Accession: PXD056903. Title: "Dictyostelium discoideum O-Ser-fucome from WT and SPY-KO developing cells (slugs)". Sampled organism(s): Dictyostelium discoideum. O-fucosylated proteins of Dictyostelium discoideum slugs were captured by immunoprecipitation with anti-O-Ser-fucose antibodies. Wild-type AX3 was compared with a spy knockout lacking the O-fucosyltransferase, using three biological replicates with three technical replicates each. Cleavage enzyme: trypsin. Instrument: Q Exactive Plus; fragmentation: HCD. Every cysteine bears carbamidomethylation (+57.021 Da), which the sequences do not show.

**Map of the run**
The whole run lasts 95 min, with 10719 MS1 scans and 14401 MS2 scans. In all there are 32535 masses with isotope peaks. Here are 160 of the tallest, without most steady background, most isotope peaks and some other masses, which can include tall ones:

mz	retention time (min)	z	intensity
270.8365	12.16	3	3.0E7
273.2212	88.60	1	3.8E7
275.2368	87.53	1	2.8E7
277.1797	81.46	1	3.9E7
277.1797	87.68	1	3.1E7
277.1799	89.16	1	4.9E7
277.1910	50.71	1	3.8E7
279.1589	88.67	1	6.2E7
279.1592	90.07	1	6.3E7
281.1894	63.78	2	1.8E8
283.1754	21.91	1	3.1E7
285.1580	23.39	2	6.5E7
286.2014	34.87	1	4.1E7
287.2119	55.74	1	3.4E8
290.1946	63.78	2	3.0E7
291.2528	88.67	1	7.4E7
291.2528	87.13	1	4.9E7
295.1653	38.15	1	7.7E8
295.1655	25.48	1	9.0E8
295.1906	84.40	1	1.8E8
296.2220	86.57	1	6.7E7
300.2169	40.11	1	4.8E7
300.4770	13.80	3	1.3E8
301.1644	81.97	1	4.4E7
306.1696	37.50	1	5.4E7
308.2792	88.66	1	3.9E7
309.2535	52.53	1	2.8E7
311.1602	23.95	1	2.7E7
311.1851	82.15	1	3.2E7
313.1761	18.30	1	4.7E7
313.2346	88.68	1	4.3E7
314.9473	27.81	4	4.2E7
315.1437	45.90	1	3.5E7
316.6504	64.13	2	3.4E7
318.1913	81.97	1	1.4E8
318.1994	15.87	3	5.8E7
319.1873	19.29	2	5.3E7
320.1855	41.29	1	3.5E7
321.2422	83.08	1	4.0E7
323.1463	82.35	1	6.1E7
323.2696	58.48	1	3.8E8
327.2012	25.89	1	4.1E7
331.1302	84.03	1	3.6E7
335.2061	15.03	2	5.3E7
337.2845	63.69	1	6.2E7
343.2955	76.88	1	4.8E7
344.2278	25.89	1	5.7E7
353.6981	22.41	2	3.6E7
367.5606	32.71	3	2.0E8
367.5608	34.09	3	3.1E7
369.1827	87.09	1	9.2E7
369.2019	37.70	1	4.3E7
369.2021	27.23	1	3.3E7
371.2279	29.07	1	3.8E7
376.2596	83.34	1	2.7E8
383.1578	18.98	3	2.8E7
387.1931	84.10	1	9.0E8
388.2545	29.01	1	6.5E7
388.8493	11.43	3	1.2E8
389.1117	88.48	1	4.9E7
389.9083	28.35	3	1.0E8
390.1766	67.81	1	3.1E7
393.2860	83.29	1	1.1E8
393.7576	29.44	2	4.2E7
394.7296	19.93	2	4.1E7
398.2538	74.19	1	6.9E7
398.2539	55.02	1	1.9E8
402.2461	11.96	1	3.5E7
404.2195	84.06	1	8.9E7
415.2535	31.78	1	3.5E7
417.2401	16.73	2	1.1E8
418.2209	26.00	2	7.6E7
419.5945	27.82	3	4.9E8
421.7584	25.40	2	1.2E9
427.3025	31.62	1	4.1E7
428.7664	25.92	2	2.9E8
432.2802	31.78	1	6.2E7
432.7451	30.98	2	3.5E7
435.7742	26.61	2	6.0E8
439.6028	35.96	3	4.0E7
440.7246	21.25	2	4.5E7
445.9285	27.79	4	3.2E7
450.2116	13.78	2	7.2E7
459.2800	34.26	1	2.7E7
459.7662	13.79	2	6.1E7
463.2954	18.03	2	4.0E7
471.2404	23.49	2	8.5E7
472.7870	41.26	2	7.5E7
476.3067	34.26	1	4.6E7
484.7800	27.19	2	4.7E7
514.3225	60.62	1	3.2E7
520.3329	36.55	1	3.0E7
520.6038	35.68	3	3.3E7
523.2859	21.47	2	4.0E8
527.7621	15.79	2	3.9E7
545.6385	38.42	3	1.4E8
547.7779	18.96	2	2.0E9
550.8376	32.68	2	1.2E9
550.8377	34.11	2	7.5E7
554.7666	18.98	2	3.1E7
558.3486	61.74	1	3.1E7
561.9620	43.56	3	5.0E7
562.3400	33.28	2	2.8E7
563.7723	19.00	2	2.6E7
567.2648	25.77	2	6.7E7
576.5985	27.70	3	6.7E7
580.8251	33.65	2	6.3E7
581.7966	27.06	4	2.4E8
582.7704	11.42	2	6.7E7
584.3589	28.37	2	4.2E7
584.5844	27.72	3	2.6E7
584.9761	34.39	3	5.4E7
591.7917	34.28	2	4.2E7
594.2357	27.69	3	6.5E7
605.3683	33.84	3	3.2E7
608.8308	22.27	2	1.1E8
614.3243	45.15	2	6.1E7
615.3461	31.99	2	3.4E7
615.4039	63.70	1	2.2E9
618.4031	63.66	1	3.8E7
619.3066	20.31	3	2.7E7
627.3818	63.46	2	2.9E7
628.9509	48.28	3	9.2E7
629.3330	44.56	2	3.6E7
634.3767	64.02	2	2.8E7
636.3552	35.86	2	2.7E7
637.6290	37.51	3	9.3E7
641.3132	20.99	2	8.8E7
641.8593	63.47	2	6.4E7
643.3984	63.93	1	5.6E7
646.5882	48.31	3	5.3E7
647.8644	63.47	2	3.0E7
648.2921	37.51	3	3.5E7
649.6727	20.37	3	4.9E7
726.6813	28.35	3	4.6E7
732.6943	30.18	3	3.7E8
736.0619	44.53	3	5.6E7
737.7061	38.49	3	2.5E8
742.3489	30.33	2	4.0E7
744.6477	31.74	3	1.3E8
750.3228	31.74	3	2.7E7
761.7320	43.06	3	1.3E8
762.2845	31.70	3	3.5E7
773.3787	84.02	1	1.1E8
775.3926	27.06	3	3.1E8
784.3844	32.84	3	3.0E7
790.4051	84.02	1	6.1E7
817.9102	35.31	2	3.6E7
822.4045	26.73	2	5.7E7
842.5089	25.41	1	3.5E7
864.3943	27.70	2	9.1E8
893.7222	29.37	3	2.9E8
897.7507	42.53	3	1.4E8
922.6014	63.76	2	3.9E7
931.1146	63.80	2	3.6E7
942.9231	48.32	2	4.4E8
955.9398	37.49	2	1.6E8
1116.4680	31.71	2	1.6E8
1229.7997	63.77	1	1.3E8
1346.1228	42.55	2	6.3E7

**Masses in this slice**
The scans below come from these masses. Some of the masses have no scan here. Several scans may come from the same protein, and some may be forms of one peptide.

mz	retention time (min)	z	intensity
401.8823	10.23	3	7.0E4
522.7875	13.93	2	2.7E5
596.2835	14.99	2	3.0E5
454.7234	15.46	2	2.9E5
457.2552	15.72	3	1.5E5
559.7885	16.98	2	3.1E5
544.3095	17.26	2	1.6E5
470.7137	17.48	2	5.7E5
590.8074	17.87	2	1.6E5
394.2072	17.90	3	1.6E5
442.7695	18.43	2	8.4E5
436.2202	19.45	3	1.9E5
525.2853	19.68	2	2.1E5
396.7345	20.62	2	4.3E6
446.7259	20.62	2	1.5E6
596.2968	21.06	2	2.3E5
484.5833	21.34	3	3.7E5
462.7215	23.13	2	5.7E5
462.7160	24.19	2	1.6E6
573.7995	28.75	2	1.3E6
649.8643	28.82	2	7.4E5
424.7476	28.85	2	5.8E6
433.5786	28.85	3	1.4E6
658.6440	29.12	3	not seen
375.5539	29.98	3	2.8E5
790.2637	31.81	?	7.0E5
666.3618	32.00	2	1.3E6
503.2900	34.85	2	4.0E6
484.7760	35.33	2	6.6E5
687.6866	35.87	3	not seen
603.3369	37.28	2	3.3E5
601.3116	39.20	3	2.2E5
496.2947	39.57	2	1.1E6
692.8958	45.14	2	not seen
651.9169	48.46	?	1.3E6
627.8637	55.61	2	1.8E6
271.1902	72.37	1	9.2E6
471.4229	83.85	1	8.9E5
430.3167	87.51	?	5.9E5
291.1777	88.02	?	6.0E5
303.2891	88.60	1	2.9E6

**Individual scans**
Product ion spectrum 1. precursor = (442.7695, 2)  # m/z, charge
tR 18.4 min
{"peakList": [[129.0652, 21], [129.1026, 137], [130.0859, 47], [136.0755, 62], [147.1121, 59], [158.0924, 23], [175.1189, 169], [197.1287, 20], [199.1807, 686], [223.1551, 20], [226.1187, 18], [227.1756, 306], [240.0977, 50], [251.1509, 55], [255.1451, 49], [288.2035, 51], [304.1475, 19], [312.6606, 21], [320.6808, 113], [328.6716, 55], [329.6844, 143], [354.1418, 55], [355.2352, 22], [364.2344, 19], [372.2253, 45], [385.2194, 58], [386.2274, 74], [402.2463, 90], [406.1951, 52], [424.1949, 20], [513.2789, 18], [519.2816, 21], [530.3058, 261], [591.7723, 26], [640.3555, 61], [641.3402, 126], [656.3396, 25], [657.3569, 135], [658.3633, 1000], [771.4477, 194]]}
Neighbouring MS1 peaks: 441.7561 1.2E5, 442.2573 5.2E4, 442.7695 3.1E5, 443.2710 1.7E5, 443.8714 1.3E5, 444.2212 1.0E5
Top hit: IIQQNLR
Conf.: confident, 99%
Annotated peaks:
158.0924: y1-NH3
175.1189: y1
199.1807: a2
227.1756: b2
288.2035: y2
329.6844: y5++
355.2352: b3
385.2194: y3-NH3
386.2274: y6++
402.2463: y3
513.2789: y4-NH3
530.3058: y4
641.3402: y5-NH3
658.3633: y5
771.4477: y6

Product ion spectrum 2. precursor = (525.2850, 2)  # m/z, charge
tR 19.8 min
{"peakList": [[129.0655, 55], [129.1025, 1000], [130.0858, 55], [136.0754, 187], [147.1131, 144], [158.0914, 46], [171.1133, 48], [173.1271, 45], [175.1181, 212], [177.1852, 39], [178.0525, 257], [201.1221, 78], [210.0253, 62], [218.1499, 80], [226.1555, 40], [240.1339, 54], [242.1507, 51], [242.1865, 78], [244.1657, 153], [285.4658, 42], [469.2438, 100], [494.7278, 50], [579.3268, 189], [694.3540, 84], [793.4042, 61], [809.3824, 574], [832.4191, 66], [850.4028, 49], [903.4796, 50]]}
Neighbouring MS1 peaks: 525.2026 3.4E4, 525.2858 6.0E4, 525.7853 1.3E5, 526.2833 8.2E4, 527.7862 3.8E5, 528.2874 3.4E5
Top hit: KQFADLEAK
Conf.: leaning, 80%
Annotated peaks:
129.1025: y1-H2O
130.0858: y1-NH3
147.1131: y1
201.1221: y2-NH3
218.1499: y2
240.1339: b2-NH3
793.4042: y7
832.4191: b7

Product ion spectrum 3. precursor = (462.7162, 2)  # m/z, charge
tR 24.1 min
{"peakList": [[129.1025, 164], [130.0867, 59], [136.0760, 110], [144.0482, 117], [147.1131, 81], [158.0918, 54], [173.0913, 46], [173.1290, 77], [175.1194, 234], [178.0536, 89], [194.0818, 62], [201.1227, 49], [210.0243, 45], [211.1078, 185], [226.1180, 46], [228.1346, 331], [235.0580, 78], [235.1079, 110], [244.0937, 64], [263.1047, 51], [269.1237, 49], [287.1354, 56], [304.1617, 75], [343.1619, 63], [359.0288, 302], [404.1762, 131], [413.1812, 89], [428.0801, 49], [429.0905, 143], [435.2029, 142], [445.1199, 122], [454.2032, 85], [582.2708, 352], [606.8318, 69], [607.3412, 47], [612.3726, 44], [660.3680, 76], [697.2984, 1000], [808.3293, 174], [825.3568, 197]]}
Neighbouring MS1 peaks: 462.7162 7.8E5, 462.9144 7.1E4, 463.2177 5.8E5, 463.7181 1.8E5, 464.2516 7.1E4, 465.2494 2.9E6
Top hit: VQDFMER
Conf.: confident, 99%
Annotated peaks:
158.0918: y1-NH3
175.1194: y1
211.1078: b2-NH3
228.1346: b2
235.1079: int DF-CO
244.0937: int QD
263.1047: int DF
287.1354: y2-NH3
304.1617: y2
343.1619: b3
404.1762: y6-H2O++
413.1812: y6++
435.2029: y3
454.2032: p-NH3++
582.2708: y4
697.2984: y5
808.3293: y6-NH3
825.3568: y6

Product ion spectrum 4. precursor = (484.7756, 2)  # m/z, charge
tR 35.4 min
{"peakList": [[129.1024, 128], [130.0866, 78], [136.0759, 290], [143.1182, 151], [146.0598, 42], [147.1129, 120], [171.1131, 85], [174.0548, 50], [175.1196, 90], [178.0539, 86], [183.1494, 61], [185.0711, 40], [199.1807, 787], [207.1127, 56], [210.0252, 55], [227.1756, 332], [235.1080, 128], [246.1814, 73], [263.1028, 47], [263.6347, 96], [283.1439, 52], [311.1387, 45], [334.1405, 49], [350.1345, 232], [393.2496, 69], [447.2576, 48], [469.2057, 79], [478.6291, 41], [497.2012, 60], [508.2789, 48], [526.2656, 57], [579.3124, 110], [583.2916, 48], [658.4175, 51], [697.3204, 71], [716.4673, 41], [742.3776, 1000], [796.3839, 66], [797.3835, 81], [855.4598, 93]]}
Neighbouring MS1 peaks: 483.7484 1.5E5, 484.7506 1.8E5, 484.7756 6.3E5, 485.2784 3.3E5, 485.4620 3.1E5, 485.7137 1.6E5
Top hit: IIYADFVK
Conf.: confident, 99%
Annotated peaks:
129.1024: y1-H2O
130.0866: y1-NH3
136.0759: immonium Y
147.1129: y1
199.1807: a2
207.1127: int YA-CO
227.1756: b2
235.1080: int YA
246.1814: y2
263.1028: int DF
334.1405: int ADF
350.1345: int YAD
393.2496: y3
497.2012: int YADF
508.2789: y4
579.3124: y5
742.3776: y6
855.4598: y7

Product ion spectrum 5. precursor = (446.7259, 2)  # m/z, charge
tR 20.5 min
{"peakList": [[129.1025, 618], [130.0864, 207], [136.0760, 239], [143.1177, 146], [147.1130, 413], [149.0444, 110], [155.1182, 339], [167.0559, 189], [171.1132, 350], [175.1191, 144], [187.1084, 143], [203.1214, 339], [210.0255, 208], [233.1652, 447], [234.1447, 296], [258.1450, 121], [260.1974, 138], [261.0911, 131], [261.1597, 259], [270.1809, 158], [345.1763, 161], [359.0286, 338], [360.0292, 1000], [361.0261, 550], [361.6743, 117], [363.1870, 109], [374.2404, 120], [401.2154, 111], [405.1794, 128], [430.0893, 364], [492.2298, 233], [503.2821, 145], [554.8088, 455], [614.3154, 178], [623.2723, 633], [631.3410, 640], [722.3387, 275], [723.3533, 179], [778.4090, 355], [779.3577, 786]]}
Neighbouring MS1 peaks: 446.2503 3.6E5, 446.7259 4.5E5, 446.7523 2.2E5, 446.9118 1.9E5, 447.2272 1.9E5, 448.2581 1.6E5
Top hit: LGVMEESK
Conf.: confident, 99%
Annotated peaks:
129.1025: y1-H2O
130.0864: y1-NH3
143.1177: a2
147.1130: y1
171.1132: b2
234.1447: y2
270.1809: b3
345.1763: y3-H2O
361.6743: y6++
363.1870: y3
492.2298: y4
623.2723: y5
722.3387: y6
779.3577: y7

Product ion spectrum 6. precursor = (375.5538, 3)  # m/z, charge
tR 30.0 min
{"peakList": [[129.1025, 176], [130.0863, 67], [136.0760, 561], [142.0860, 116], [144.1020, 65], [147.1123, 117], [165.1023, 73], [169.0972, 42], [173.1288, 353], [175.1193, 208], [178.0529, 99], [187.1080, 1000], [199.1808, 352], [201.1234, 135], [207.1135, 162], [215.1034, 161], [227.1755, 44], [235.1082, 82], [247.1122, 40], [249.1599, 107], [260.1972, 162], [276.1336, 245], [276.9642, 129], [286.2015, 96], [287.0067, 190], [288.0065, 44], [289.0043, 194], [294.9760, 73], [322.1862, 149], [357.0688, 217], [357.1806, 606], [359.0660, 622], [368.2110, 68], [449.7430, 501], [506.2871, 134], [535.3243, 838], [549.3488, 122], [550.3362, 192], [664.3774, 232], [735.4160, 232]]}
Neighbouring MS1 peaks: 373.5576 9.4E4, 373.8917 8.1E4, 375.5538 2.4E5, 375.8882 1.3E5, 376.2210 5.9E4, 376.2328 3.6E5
Relative to scan 4, this peptide measures about 156.10 Da heavier. Shared peaks include that scan's b2. Shifted by that mass: scan 4's y3 to 549.3488 (y4 here), y4 to 664.3774 (y5 here), y5 to 735.4160 (y6 here).
Top hit: IIYADFVKR
Conf.: confident, 99%
Annotated peaks:
136.0760: immonium Y
175.1193: y1
199.1808: a2
227.1755: b2
368.2110: y6++
449.7430: y7++
506.2871: y8++
549.3488: y4
664.3774: y5
735.4160: y6

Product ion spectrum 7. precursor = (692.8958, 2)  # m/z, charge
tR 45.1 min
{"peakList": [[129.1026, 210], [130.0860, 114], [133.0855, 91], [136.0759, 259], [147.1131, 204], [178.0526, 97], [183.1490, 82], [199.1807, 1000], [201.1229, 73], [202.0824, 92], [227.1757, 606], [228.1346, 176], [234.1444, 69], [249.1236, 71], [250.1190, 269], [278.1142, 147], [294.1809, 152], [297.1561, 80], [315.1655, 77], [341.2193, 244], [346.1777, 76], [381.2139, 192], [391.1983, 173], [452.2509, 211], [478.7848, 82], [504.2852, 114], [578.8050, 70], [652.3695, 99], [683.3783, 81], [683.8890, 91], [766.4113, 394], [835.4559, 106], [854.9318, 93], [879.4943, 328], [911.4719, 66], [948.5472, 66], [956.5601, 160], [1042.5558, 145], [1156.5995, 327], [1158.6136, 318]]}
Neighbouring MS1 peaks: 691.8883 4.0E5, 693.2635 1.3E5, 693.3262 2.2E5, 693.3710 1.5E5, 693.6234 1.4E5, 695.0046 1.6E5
Top hit: ILSDPIMNQILK
Conf.: tentative, 50%
Annotated peaks:
129.1026: y1-H2O
130.0860: y1-NH3
147.1131: y1
199.1807: a2
227.1757: b2
478.7848: y8++
683.8890: p-H2O++
956.5601: y8
1158.6136: y10

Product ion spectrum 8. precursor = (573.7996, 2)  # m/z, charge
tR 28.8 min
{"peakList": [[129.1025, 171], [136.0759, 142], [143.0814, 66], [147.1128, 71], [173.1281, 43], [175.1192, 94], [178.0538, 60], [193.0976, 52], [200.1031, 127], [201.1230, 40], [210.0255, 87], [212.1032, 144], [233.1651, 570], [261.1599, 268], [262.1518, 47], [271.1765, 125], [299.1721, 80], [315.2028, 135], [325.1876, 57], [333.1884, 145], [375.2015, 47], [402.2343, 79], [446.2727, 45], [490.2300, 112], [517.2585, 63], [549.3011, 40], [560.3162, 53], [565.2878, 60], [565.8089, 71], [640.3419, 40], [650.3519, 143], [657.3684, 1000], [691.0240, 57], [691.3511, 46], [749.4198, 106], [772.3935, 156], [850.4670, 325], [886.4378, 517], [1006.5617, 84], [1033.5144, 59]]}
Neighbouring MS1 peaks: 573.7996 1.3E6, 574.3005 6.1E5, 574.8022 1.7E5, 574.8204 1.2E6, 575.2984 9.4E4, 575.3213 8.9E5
Top hit: LFNDPNIASR
Conf.: confident, 99%
Annotated peaks:
175.1192: y1
212.1032: int PN
233.1651: a2
261.1599: b2
262.1518: y2
299.1721: int NIA
325.1876: int PNI
333.1884: y3
375.2015: b3
446.2727: y4
490.2300: b4
517.2585: y9++
560.3162: y5
565.2878: p-NH3++
640.3419: y6-NH3
657.3684: y6
772.3935: y7
886.4378: y8
1033.5144: y9

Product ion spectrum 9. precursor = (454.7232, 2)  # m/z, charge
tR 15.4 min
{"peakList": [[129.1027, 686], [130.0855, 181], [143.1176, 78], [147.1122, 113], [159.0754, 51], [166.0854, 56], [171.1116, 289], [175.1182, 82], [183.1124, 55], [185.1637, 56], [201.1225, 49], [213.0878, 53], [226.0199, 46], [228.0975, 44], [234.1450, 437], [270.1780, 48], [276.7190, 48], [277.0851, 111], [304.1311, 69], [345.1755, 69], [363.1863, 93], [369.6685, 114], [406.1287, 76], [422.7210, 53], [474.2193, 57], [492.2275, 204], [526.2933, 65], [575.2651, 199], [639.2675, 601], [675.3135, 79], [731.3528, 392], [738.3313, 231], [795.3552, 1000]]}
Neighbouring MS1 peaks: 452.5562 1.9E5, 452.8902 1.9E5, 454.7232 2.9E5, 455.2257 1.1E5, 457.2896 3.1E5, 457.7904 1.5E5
Relative to scan 5, this peptide measures about 15.99 Da heavier. Shared peaks include that scan's b2, b3, y1, y2, y3 and y4. Shifted by that mass, divided by the ion's charge: that scan's y5 to 639.2675, y6 to 738.3313, y6++ to 369.6685, y7 to 795.3552.
Top hit: LGVM[Oxidation]EESK
Conf.: confident, 99%
Annotated peaks:
129.1027: y1-H2O
130.0855: y1-NH3
143.1176: a2
147.1122: y1
171.1116: b2
234.1450: y2
270.1780: b3
277.0851: int M[Oxidation]E
304.1311: int GVM[Oxidation]
345.1755: y3-H2O
363.1863: y3
369.6685: y6++
406.1287: int M[Oxidation]EE
422.7210: p-CH4SO++
474.2193: y4-H2O
492.2275: y4
575.2651: y5-CH4SO
639.2675: y5
675.3135: b6
731.3528: y7-CH4SO
738.3313: y6
795.3552: y7

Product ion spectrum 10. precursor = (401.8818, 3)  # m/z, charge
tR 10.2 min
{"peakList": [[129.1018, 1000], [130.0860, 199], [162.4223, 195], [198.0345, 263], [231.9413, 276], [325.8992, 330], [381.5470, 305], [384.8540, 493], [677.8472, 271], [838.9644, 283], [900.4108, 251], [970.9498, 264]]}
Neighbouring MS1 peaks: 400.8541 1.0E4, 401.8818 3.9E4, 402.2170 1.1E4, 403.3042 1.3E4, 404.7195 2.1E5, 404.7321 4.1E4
Top hit: no confident match

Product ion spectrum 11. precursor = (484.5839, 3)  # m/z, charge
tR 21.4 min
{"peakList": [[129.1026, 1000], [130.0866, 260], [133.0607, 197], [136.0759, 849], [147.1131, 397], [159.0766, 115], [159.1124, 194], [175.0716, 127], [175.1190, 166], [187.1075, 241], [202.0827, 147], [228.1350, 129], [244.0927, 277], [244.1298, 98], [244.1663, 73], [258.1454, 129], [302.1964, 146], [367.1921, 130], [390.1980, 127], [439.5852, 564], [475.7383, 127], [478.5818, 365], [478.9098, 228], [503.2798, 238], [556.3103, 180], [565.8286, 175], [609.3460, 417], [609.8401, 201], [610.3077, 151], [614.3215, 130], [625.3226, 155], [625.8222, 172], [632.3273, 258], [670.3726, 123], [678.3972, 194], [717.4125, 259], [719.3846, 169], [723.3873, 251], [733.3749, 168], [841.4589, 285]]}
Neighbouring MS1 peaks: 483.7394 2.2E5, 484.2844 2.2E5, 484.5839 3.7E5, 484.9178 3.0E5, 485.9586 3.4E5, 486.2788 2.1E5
Top hit: KLQGEYTELNEK
Conf.: confident, 99%
Annotated peaks:
129.1026: y1-H2O
130.0866: y1-NH3
136.0759: immonium Y
147.1131: y1
258.1454: y2-H2O
367.1921: y6++
390.1980: y3
478.5818: p-H2O+++
478.9098: p-NH3+++
503.2798: y4
556.3103: b5
614.3215: y5-H2O
632.3273: y5
733.3749: y6

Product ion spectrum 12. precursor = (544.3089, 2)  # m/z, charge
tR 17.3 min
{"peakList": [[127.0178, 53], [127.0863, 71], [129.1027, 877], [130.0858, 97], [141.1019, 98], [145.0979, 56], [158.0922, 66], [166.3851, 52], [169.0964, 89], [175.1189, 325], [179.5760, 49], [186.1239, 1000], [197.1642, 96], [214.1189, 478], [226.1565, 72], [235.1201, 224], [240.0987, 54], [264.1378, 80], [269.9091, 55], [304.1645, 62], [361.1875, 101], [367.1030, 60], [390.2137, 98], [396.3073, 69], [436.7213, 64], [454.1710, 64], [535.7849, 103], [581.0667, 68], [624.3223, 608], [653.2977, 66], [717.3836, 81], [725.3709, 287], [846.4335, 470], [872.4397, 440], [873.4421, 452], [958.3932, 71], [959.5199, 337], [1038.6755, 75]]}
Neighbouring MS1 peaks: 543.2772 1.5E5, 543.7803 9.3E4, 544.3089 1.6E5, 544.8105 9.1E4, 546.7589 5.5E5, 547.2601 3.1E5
Top hit: KLEQTLAER
Conf.: confident, 99%
Annotated peaks:
158.0922: y1-NH3
175.1189: y1
304.1645: y2
717.3836: y6
846.4335: y7
959.5199: y8
Another precursor seems to contribute: NVFTPHSAGR (2+, m/z 543.28): b2 214.1189, b3 361.1875, y4 390.2137, y6 624.3223, y7 725.3709, y8 872.4397

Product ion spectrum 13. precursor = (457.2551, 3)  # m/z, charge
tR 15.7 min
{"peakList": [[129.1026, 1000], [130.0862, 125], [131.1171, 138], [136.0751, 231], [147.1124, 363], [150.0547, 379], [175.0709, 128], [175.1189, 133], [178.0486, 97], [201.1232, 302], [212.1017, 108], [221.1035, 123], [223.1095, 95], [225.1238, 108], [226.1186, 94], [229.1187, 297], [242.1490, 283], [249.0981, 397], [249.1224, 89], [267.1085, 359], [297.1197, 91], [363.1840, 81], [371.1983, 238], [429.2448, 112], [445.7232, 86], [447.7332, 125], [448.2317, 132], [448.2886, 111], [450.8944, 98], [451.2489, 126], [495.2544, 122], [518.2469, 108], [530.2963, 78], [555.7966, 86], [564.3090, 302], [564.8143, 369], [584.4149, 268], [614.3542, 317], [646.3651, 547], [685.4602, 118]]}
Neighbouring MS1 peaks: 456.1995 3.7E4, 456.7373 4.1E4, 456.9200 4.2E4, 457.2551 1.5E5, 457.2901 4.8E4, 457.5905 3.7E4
Top hit: LQQAAKDPEIQK with an M+1 precursor
Conf.: leaning, 70%
Annotated peaks:
129.1026: y1-H2O
130.0862: y1-NH3
147.1124: y1
225.1238: b2-NH3
242.1490: b2
429.2448: y7++
451.2489: p-NH3+++
495.2544: b5-NH3
555.7966: y10-NH3++
564.3090: y10++
564.8143: y10++ isotope
614.3542: y5

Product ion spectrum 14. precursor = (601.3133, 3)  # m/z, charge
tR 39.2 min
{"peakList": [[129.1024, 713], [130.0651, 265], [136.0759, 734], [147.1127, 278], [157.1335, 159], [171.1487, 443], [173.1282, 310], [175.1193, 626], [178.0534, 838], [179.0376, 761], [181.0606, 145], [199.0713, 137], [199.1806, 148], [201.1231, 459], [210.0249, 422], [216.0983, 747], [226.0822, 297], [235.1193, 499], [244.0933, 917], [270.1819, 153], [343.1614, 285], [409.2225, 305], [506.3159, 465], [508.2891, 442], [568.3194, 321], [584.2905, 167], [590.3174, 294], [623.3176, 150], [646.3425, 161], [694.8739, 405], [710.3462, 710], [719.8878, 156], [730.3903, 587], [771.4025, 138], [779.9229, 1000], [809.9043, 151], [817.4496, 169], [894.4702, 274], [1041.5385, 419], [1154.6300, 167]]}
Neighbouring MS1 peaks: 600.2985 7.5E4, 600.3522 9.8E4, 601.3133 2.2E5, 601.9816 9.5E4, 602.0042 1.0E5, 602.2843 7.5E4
Top hit: NEVAPHIFAISDVAYR
Conf.: confident, 99%
Annotated peaks:
136.0759: immonium Y
173.1282: int IS-CO
175.1193: y1
201.1231: int IS
216.0983: a2
226.0822: b2-H2O
235.1193: int PH
244.0933: b2
343.1614: b3
409.2225: y3
508.2891: y4
590.3174: b11++
623.3176: y5
646.3425: y11++
694.8739: y12++
710.3462: y6
730.3903: y13++
771.4025: y14-NH3++
779.9229: y14++
894.4702: y8
1041.5385: y9
1154.6300: y10

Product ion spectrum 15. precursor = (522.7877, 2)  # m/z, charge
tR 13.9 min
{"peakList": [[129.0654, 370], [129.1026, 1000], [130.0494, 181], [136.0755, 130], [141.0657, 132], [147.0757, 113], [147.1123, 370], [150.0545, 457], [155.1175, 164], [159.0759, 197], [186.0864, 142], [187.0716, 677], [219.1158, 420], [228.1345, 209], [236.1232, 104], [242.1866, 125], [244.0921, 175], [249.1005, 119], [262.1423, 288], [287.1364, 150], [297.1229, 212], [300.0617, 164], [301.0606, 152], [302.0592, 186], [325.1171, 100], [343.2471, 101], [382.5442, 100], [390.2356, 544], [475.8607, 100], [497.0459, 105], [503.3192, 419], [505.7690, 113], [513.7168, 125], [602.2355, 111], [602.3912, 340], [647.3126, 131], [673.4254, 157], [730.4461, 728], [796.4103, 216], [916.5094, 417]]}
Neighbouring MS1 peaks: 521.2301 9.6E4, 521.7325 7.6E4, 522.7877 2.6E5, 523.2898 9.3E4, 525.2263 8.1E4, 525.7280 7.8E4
Top hit: GAGEGAVLKDK
Conf.: confident, 99%
Annotated peaks:
129.0654: b2
129.1026: y1-H2O
147.1123: y1
186.0864: b3
228.1345: int GAV
244.0921: int GEG
262.1423: y2
297.1229: b4-H2O
390.2356: y3
503.3192: y4
602.3912: y5
673.4254: y6
730.4461: y7
916.5094: y9

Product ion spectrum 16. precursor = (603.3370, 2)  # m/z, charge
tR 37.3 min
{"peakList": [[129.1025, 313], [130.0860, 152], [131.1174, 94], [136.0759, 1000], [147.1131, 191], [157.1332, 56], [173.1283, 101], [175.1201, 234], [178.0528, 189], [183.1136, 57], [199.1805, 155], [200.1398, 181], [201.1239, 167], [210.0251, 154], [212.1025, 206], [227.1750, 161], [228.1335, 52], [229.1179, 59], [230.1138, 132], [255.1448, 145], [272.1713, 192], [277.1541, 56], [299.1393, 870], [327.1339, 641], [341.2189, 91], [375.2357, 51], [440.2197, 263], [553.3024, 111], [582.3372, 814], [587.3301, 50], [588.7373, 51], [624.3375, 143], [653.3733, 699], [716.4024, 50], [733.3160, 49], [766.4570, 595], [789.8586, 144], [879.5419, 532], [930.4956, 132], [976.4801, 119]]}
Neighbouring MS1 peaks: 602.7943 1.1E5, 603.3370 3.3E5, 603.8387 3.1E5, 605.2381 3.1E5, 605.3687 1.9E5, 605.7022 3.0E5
Top hit: YYLLAPNVPR
Conf.: confident, 99%
Annotated peaks:
136.0759: immonium Y
175.1201: y1
199.1805: int LL-CO
212.1025: int PN
227.1750: int LL
255.1448: y2-NH3
272.1713: y2
277.1541: int YL
299.1393: a2
327.1339: b2
440.2197: b3
553.3024: b4
582.3372: y5
624.3375: b5
653.3733: y6
766.4570: y7
879.5419: y8

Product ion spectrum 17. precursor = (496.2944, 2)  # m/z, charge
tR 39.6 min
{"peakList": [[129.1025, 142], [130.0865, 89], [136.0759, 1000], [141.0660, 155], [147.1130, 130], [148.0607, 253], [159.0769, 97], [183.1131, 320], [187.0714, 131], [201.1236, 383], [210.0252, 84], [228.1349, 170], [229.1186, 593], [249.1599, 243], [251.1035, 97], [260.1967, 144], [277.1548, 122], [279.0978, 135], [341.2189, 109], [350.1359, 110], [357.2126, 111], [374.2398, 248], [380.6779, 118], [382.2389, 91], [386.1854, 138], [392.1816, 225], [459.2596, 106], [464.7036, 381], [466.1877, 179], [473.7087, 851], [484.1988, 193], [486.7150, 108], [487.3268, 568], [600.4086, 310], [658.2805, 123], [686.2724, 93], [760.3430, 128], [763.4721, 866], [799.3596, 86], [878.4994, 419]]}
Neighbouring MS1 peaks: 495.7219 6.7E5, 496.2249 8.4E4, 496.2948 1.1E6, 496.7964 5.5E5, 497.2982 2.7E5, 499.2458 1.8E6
Top hit: LDYILNLK
Conf.: confident, 99%
Annotated peaks:
129.1025: y1-H2O
130.0865: y1-NH3
136.0759: immonium Y
147.1130: y1
201.1236: a2
228.1349: int LN
229.1186: b2
249.1599: int YI-CO
251.1035: int DY-CO
260.1967: y2
277.1548: int YI
279.0978: int DY
341.2189: int ILN
357.2126: y3-NH3
374.2398: y3
382.2389: y6++
392.1816: b3
487.3268: y4
600.4086: y5
763.4721: y6
878.4994: y7

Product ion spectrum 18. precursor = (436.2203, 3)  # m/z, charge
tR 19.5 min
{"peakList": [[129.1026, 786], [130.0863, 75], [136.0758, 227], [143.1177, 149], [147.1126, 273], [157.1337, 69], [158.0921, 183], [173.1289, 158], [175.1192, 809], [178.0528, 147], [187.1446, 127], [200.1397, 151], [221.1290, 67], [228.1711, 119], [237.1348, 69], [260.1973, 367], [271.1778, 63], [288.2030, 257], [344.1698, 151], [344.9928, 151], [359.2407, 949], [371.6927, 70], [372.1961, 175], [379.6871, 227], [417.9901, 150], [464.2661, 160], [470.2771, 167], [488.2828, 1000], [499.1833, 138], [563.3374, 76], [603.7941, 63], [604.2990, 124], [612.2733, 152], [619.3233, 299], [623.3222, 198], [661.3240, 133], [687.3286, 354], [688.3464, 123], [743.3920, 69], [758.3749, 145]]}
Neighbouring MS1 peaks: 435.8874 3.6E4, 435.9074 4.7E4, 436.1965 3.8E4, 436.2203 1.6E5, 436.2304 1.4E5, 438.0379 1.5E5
Top hit: VKQESDMEALR with an M+1 precursor
Conf.: confident, 99%
Annotated peaks:
158.0921: y1-NH3
175.1192: y1
228.1711: b2
271.1778: y2-NH3
288.2030: y2
344.1698: b6++
359.2407: y3
470.2771: y4-H2O
488.2828: y4
603.7941: y10++
604.2990: y10++ isotope
619.3233: y5
687.3286: b6

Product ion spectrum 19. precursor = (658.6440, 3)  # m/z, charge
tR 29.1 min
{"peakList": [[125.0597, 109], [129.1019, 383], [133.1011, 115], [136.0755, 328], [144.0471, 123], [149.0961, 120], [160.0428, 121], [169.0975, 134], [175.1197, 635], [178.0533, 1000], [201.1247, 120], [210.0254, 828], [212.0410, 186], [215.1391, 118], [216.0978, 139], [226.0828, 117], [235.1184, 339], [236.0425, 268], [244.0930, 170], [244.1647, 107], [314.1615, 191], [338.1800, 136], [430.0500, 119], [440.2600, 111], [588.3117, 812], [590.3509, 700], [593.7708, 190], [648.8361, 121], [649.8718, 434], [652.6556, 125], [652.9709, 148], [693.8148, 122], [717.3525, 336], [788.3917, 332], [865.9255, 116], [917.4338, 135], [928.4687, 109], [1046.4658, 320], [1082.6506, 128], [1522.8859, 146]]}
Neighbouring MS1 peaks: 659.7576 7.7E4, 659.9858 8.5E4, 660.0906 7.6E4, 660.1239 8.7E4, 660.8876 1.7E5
Top hit: NEELRNTAEEAEGQLDR
Conf.: fairly confident, 90%
Annotated peaks:
175.1197: y1
216.0978: a2
226.0828: b2-H2O
244.0930: b2
588.3117: y5
593.7708: b10++
652.9709: p-NH3+++
693.8148: b12++
717.3525: y6
788.3917: y7
865.9255: y15++
917.4338: y8
1046.4658: y9

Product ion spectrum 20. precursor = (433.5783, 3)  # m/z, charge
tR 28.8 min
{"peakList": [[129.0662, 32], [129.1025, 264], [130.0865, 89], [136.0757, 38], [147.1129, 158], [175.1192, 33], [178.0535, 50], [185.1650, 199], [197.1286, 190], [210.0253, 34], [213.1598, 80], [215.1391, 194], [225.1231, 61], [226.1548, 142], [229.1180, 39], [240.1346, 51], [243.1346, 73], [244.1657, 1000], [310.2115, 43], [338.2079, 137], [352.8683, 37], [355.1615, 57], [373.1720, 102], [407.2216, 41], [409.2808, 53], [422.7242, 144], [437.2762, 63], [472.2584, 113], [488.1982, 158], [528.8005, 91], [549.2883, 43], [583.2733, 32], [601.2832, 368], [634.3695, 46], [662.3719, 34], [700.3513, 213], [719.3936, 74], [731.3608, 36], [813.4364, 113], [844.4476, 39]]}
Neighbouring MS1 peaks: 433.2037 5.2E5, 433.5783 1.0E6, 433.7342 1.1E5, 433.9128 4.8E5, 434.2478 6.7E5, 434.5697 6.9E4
Top hit: ELLVLDEKDPK
Conf.: confident, 99%
Annotated peaks:
129.1025: y1-H2O
130.0865: y1-NH3
147.1129: y1
185.1650: int LV-CO
213.1598: int LV
215.1391: a2
225.1231: b2-H2O
226.1548: y2-H2O
229.1180: int LD
243.1346: b2
244.1657: y2
338.2079: b3-H2O
352.8683: y9+++
355.1615: int DEK-H2O
373.1720: int DEK
422.7242: y7++
437.2762: b4-H2O
472.2584: y8++
488.1982: int DEKD
528.8005: y9++
731.3608: y6
844.4476: y7

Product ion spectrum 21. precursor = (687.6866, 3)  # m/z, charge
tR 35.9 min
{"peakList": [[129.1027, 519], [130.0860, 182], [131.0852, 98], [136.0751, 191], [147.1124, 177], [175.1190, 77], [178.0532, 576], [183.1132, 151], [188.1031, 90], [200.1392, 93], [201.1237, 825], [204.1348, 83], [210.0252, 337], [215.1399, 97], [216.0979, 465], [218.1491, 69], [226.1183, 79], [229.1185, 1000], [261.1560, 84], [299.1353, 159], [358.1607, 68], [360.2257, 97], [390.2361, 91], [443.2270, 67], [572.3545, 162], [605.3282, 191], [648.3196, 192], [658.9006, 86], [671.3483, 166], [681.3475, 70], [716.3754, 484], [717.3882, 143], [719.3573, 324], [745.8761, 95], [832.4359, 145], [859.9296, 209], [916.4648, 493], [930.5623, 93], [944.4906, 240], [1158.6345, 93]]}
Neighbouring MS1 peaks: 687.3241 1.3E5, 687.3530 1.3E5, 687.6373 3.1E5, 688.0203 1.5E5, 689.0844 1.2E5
Top hit: VELDLEDKSAQLAEETAAK with an M+1 precursor
Conf.: confident, 99%
Annotated peaks:
129.1027: y1-H2O
130.0860: y1-NH3
147.1124: y1
200.1392: y2-H2O
201.1237: a2
218.1491: y2
229.1185: b2
358.1607: int ELD
390.2361: y4
648.3196: y6
671.3483: b12++
681.3475: y13++
719.3573: y7
745.8761: y14++
832.4359: y8
859.9296: y16++
916.4648: y17++

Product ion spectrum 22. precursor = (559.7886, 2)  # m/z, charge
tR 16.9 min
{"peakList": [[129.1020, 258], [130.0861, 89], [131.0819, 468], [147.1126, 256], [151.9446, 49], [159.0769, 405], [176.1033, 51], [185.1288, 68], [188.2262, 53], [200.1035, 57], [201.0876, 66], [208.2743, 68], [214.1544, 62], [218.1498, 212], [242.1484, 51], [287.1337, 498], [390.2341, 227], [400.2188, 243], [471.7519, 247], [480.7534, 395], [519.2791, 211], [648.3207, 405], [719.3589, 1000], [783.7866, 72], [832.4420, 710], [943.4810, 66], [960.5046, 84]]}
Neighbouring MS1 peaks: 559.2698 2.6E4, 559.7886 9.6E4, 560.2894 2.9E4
Top hit: SAQLAEETAAK
Conf.: confident, 99%
Annotated peaks:
129.1020: y1-H2O
130.0861: y1-NH3
131.0819: a2
147.1126: y1
159.0769: b2
185.1288: int LA
200.1035: int AQ
201.0876: int AE
214.1544: int QL-CO
218.1498: y2
242.1484: int QL
287.1337: b3
390.2341: y4
400.2188: b4
471.7519: y9-H2O++
480.7534: y9++
519.2791: y5
648.3207: y6
719.3589: y7
832.4420: y8
943.4810: y9-NH3
960.5046: y9

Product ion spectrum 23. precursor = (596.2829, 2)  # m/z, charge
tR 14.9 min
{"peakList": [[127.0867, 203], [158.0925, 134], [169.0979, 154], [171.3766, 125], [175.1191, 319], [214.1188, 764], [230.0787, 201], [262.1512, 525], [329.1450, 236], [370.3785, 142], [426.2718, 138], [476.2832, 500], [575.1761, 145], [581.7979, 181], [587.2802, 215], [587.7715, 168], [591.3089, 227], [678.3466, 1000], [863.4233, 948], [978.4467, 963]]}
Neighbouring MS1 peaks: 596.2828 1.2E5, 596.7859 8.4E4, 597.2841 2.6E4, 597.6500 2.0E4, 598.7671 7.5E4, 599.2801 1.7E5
Top hit: VNDGQSDTISR
Conf.: confident, 99%
Annotated peaks:
158.0925: y1-NH3
175.1191: y1
214.1188: b2
230.0787: int ND
262.1512: y2
329.1450: b3
476.2832: y4
587.2802: p-H2O++
587.7715: p-NH3++
591.3089: y5
678.3466: y6
863.4233: y8
978.4467: y9

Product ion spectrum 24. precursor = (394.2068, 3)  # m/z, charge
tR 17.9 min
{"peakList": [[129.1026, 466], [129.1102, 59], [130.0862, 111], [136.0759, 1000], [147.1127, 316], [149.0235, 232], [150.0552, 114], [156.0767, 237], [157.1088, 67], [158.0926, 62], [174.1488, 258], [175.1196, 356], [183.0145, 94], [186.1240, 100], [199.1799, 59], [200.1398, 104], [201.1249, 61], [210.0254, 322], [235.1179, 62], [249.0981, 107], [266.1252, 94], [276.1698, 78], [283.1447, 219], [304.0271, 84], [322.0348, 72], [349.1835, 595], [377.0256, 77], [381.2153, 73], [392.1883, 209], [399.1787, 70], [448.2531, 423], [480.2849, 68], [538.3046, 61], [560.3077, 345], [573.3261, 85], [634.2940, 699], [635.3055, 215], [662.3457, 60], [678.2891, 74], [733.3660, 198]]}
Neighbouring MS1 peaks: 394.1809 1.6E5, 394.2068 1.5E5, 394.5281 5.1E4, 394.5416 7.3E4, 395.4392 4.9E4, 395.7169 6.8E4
Top hit: RQYADVVSSR
Conf.: fairly confident, 90%
Annotated peaks:
136.0759: immonium Y
157.1088: y1-H2O
158.0926: y1-NH3
175.1196: y1
349.1835: y3
448.2531: y4
634.2940: b5
662.3457: y6
733.3660: b6

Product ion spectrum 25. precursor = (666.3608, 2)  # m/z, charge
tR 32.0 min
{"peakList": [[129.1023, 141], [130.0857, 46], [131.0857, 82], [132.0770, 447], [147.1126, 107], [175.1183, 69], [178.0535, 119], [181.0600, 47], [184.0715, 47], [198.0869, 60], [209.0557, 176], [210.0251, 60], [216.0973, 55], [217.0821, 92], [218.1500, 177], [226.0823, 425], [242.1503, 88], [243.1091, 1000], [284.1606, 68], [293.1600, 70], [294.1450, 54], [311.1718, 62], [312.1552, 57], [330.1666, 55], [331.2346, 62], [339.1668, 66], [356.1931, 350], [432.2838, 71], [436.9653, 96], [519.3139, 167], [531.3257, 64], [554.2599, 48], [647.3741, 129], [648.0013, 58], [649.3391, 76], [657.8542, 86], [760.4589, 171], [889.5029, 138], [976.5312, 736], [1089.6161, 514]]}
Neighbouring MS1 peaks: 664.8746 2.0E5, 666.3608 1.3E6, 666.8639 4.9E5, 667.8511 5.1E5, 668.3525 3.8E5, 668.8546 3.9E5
Top hit: NQISELQSTIAK
Conf.: confident, 99%
Annotated peaks:
129.1023: y1-H2O
130.0857: y1-NH3
147.1126: y1
198.0869: int QS-H2O
216.0973: int QS
217.0821: int SE
218.1500: y2
226.0823: b2-NH3
242.1503: int QI
243.1091: b2
312.1552: int ISE-H2O
330.1666: int ISE
331.2346: y3
339.1668: b3-NH3
356.1931: b3
432.2838: y4
519.3139: y5
554.2599: b5-H2O
647.3741: y6
657.8542: p-NH3++
760.4589: y7
889.5029: y8
976.5312: y9
1089.6161: y10

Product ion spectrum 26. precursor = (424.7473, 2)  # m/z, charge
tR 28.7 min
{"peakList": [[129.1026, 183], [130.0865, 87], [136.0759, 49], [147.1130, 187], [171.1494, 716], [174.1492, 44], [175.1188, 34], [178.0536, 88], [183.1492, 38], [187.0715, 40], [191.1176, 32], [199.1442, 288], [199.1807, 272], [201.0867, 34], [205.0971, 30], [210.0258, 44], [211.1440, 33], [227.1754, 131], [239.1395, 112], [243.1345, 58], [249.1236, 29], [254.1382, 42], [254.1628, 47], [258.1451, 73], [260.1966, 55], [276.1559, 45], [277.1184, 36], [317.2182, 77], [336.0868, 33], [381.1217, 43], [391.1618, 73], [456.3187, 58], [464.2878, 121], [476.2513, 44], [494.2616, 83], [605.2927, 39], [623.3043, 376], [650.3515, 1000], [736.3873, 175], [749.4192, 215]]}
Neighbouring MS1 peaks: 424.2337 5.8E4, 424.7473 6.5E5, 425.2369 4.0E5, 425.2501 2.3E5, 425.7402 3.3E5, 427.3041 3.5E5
Top hit: VVGEFGLK
Conf.: confident, 99%
Annotated peaks:
129.1026: y1-H2O
130.0865: y1-NH3
147.1130: y1
171.1494: a2
187.0715: int GE
199.1442: b2
205.0971: int FG
249.1236: int EF-CO
260.1966: y2
277.1184: int EF
317.2182: y3
391.1618: int GEFG
464.2878: y4
650.3515: y6
749.4192: y7

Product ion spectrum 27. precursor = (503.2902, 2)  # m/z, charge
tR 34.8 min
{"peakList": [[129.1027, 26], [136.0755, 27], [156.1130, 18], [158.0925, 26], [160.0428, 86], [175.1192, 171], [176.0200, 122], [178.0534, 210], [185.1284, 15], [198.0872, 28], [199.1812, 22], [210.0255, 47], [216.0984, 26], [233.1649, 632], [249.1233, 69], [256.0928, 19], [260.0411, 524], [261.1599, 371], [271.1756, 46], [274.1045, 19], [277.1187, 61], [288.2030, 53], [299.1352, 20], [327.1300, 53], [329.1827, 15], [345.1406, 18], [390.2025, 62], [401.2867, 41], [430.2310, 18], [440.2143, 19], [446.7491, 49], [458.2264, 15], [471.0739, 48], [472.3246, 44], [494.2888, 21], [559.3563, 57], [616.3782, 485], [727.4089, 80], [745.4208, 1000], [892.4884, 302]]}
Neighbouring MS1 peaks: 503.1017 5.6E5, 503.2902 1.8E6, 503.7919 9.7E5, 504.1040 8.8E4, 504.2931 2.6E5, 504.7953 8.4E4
Top hit: IFEGSALLR
Conf.: confident, 99%
Annotated peaks:
158.0925: y1-NH3
175.1192: y1
185.1284: int AL
198.0872: int GSA-H2O
216.0984: int GSA
233.1649: a2
249.1233: int FE-CO
256.0928: int EGS-H2O
261.1599: b2
271.1756: y2-NH3
274.1045: int EGS
277.1187: int FE
288.2030: y2
329.1827: int GSAL
345.1406: int EGSA
390.2025: b3
401.2867: y3
446.7491: y8++
472.3246: y4
494.2888: p-H2O++
559.3563: y5
616.3782: y6
727.4089: y7-H2O
745.4208: y7
892.4884: y8

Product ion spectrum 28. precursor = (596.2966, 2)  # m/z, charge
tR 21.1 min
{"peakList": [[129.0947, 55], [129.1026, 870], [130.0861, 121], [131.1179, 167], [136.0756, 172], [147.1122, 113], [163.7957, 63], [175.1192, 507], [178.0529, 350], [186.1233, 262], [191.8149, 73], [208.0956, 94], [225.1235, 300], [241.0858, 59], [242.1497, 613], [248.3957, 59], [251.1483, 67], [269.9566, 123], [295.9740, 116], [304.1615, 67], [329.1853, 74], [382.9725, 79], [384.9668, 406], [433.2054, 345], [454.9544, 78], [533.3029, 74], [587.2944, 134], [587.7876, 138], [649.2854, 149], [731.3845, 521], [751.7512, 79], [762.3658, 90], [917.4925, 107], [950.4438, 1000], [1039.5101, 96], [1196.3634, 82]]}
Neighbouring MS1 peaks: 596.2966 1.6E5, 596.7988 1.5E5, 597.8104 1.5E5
Top hit: LQSTLTDEER
Conf.: confident, 99%
Annotated peaks:
175.1192: y1
225.1235: b2-NH3
242.1497: b2
304.1615: y2
329.1853: b3
433.2054: y3
587.2944: p-H2O++
587.7876: p-NH3++
649.2854: y5
762.3658: y6
950.4438: y8

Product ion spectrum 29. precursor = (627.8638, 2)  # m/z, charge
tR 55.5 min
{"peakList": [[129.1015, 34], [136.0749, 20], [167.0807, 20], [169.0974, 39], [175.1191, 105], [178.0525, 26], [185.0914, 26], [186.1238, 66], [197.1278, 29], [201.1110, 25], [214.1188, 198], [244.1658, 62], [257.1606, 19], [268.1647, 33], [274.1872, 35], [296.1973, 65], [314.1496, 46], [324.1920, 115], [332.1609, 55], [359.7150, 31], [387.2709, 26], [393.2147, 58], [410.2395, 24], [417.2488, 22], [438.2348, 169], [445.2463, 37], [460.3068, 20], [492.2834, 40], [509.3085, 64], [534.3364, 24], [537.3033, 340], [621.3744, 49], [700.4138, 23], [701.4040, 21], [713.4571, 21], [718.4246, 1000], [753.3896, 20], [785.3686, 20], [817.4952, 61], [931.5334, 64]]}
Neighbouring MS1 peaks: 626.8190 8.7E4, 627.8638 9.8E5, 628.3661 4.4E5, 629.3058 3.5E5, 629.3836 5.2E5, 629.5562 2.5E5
Top hit: [Gln->pyro-Glu]-QLVNVPSFLVR
Conf.: confident, 99%
Annotated peaks:
167.0807: int PS-H2O
175.1191: y1
185.0914: int PS
186.1238: int VN-CO
197.1278: a2
214.1188: int VN
257.1606: y2-NH3
274.1872: y2
296.1973: a3
314.1496: int PSF-H2O
324.1920: b3
332.1609: int PSF
359.7150: y6++
387.2709: y3
410.2395: a4
438.2348: b4
445.2463: int PSFL
509.3085: a5
534.3364: y4
537.3033: b5
621.3744: y5
700.4138: y6-H2O
701.4040: y6-NH3
718.4246: y6
817.4952: y7
931.5334: y8

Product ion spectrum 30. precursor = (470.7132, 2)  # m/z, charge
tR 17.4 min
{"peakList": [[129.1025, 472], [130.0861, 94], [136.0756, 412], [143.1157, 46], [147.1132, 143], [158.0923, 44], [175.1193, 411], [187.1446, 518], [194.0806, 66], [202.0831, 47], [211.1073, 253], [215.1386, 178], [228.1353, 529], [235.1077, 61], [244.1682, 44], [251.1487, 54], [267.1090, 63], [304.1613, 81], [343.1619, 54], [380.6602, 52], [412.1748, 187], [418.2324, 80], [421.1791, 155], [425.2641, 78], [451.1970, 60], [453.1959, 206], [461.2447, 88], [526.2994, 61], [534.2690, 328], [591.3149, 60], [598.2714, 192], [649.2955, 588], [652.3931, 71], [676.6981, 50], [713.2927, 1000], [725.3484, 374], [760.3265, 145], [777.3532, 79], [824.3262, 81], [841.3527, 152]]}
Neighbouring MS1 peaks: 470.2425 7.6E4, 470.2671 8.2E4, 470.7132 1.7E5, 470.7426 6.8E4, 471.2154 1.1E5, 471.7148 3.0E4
Relative to scan 3, the neutral mass is about 15.99 Da heavier. Shared peaks include scan 3's b2, b3, y1 and y2. Shifted by that mass, divided by the ion's charge: scan 3's y3 to 451.1970, y4 to 598.2714, y5 to 713.2927, y6 to 841.3527, y6++ to 421.1791.
Top hit: VQDFM[Oxidation]ER
Conf.: confident, 99%
Annotated peaks:
158.0923: y1-NH3
175.1193: y1
211.1073: b2-NH3
228.1353: b2
304.1613: y2
343.1619: b3
412.1748: y6-H2O++
421.1791: y6++
451.1970: y3
534.2690: y4-CH4SO
598.2714: y4
649.2955: y5-CH4SO
713.2927: y5
777.3532: y6-CH4SO
824.3262: y6-NH3
841.3527: y6

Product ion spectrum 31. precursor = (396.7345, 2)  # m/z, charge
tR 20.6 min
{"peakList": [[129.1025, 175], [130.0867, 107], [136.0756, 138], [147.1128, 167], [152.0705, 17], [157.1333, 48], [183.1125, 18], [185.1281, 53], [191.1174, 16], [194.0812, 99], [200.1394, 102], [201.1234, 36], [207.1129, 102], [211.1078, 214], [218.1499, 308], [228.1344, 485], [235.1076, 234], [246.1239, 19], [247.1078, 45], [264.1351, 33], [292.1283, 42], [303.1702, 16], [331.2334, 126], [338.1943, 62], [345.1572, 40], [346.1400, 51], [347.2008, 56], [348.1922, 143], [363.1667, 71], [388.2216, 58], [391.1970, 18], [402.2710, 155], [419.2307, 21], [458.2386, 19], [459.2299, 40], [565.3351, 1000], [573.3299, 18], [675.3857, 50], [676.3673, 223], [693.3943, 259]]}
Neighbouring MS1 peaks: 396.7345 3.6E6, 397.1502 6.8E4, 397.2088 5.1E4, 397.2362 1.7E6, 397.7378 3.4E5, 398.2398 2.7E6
Top hit: VQYALAK
Conf.: confident, 99%
Annotated peaks:
129.1025: y1-H2O
130.0867: y1-NH3
136.0756: immonium Y
147.1128: y1
157.1333: int AL-CO
185.1281: int AL
200.1394: a2
201.1234: y2-NH3
207.1129: int YA-CO
211.1078: b2-NH3
218.1499: y2
228.1344: b2
235.1076: int YA
264.1351: int QY-CO
292.1283: int QY
331.2334: y3
347.2008: y6++
348.1922: int YAL
363.1667: int QYA
388.2216: p-NH3++
391.1970: b3
402.2710: y4
419.2307: int YALA
565.3351: y5
676.3673: y6-NH3
693.3943: y6

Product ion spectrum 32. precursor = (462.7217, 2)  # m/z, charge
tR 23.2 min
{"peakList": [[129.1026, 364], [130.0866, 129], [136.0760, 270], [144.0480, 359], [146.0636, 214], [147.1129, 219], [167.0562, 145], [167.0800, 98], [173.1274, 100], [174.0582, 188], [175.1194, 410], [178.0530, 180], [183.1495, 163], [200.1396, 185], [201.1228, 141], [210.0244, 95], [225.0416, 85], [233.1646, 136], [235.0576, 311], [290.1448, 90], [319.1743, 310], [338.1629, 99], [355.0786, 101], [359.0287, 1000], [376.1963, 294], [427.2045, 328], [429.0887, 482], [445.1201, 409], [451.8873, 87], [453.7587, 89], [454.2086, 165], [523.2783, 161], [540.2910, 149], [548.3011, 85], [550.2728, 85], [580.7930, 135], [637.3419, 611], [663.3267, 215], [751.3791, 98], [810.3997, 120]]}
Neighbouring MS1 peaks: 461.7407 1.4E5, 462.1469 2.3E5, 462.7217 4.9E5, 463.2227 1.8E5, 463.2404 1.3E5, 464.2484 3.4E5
Top hit: [Acetyl]-MNPIHDR
Conf.: confident, 99%
Annotated peaks:
146.0636: a1
174.0582: b1
175.1194: y1
290.1448: y2
319.1743: y5++
376.1963: y6++
427.2045: y3
454.2086: p-NH3++
540.2910: y4
637.3419: y5
751.3791: y6

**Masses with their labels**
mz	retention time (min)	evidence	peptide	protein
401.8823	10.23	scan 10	unknown	-
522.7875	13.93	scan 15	GAGEGAVLKDK	mhcA
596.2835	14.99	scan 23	VNDGQSDTISR	mhcA
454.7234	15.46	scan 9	LGVM[Oxidation]EESK	rps9
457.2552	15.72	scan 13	LQQAAKDPEIQK with an M+1 precursor (uncertain)	sti1, if the peptide is right
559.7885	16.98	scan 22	SAQLAEETAAK	mhcA
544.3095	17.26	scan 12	KLEQTLAER	mhcA
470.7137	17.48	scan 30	VQDFM[Oxidation]ER	rps9
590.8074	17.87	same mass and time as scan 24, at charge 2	RQYADVVSSR	mhcA
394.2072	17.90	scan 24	RQYADVVSSR	mhcA
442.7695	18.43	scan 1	IIQQNLR	mhcA
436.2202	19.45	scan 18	VKQESDMEALR with an M+1 precursor	mhcA
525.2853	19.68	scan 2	KQFADLEAK (uncertain)	mhcA, if the peptide is right
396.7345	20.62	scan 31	VQYALAK	rps9
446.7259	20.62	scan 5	LGVMEESK	rps9
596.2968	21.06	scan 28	LQSTLTDEER	sti1
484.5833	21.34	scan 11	KLQGEYTELNEK	mhcA
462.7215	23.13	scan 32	[Acetyl]-MNPIHDR	mhcA
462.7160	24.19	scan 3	VQDFMER	rps9
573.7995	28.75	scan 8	LFNDPNIASR	mhcA
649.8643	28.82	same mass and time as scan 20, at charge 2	ELLVLDEKDPK	rps9
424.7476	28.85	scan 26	VVGEFGLK	rps9
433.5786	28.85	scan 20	ELLVLDEKDPK	rps9
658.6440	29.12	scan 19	NEELRNTAEEAEGQLDR	mhcA
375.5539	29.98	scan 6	IIYADFVKR	mhcA
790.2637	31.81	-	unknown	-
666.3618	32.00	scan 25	NQISELQSTIAK	mhcA
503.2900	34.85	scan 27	IFEGSALLR	rps9
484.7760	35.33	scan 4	IIYADFVK	mhcA
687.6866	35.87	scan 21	VELDLEDKSAQLAEETAAK with an M+1 precursor	mhcA
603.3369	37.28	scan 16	YYLLAPNVPR	mhcA
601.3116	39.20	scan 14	NEVAPHIFAISDVAYR	mhcA
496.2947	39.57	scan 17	LDYILNLK	rps9
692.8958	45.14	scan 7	ILSDPIMNQILK (uncertain)	sti1, if the peptide is right
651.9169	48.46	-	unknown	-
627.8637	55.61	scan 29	[Gln->pyro-Glu]-QLVNVPSFLVR	rps9
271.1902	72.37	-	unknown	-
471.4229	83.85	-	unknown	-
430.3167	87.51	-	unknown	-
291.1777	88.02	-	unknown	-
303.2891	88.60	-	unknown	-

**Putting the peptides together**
- Scans 1, 4, 6, 8, 11, 12, 14, 15, 16, 18, 19, 21, 22, 23, 24, 25 and 32: 17 peptides of Myosin-2 heavy chain (mhcA, P08799). These scans cover residues 1-7, 149-164, 362-372, 611-620, 696-714, 794-800, 962-972, 1063-1074, 1146-1168, 1204-1222, 1353-1362, 1376-1392 and 1621-1629 of its 2116 residues. Scan 2 may belong here too.
- Scans 3, 5, 9, 17, 20, 26, 27, 29, 30 and 31: 8 peptides of Small ribosomal subunit protein uS4 (rps9, P14132). These scans cover residues 27-34, 42-48, 55-65, 67-75, 80-87, 90-104 and 136-146 of its 185 residues.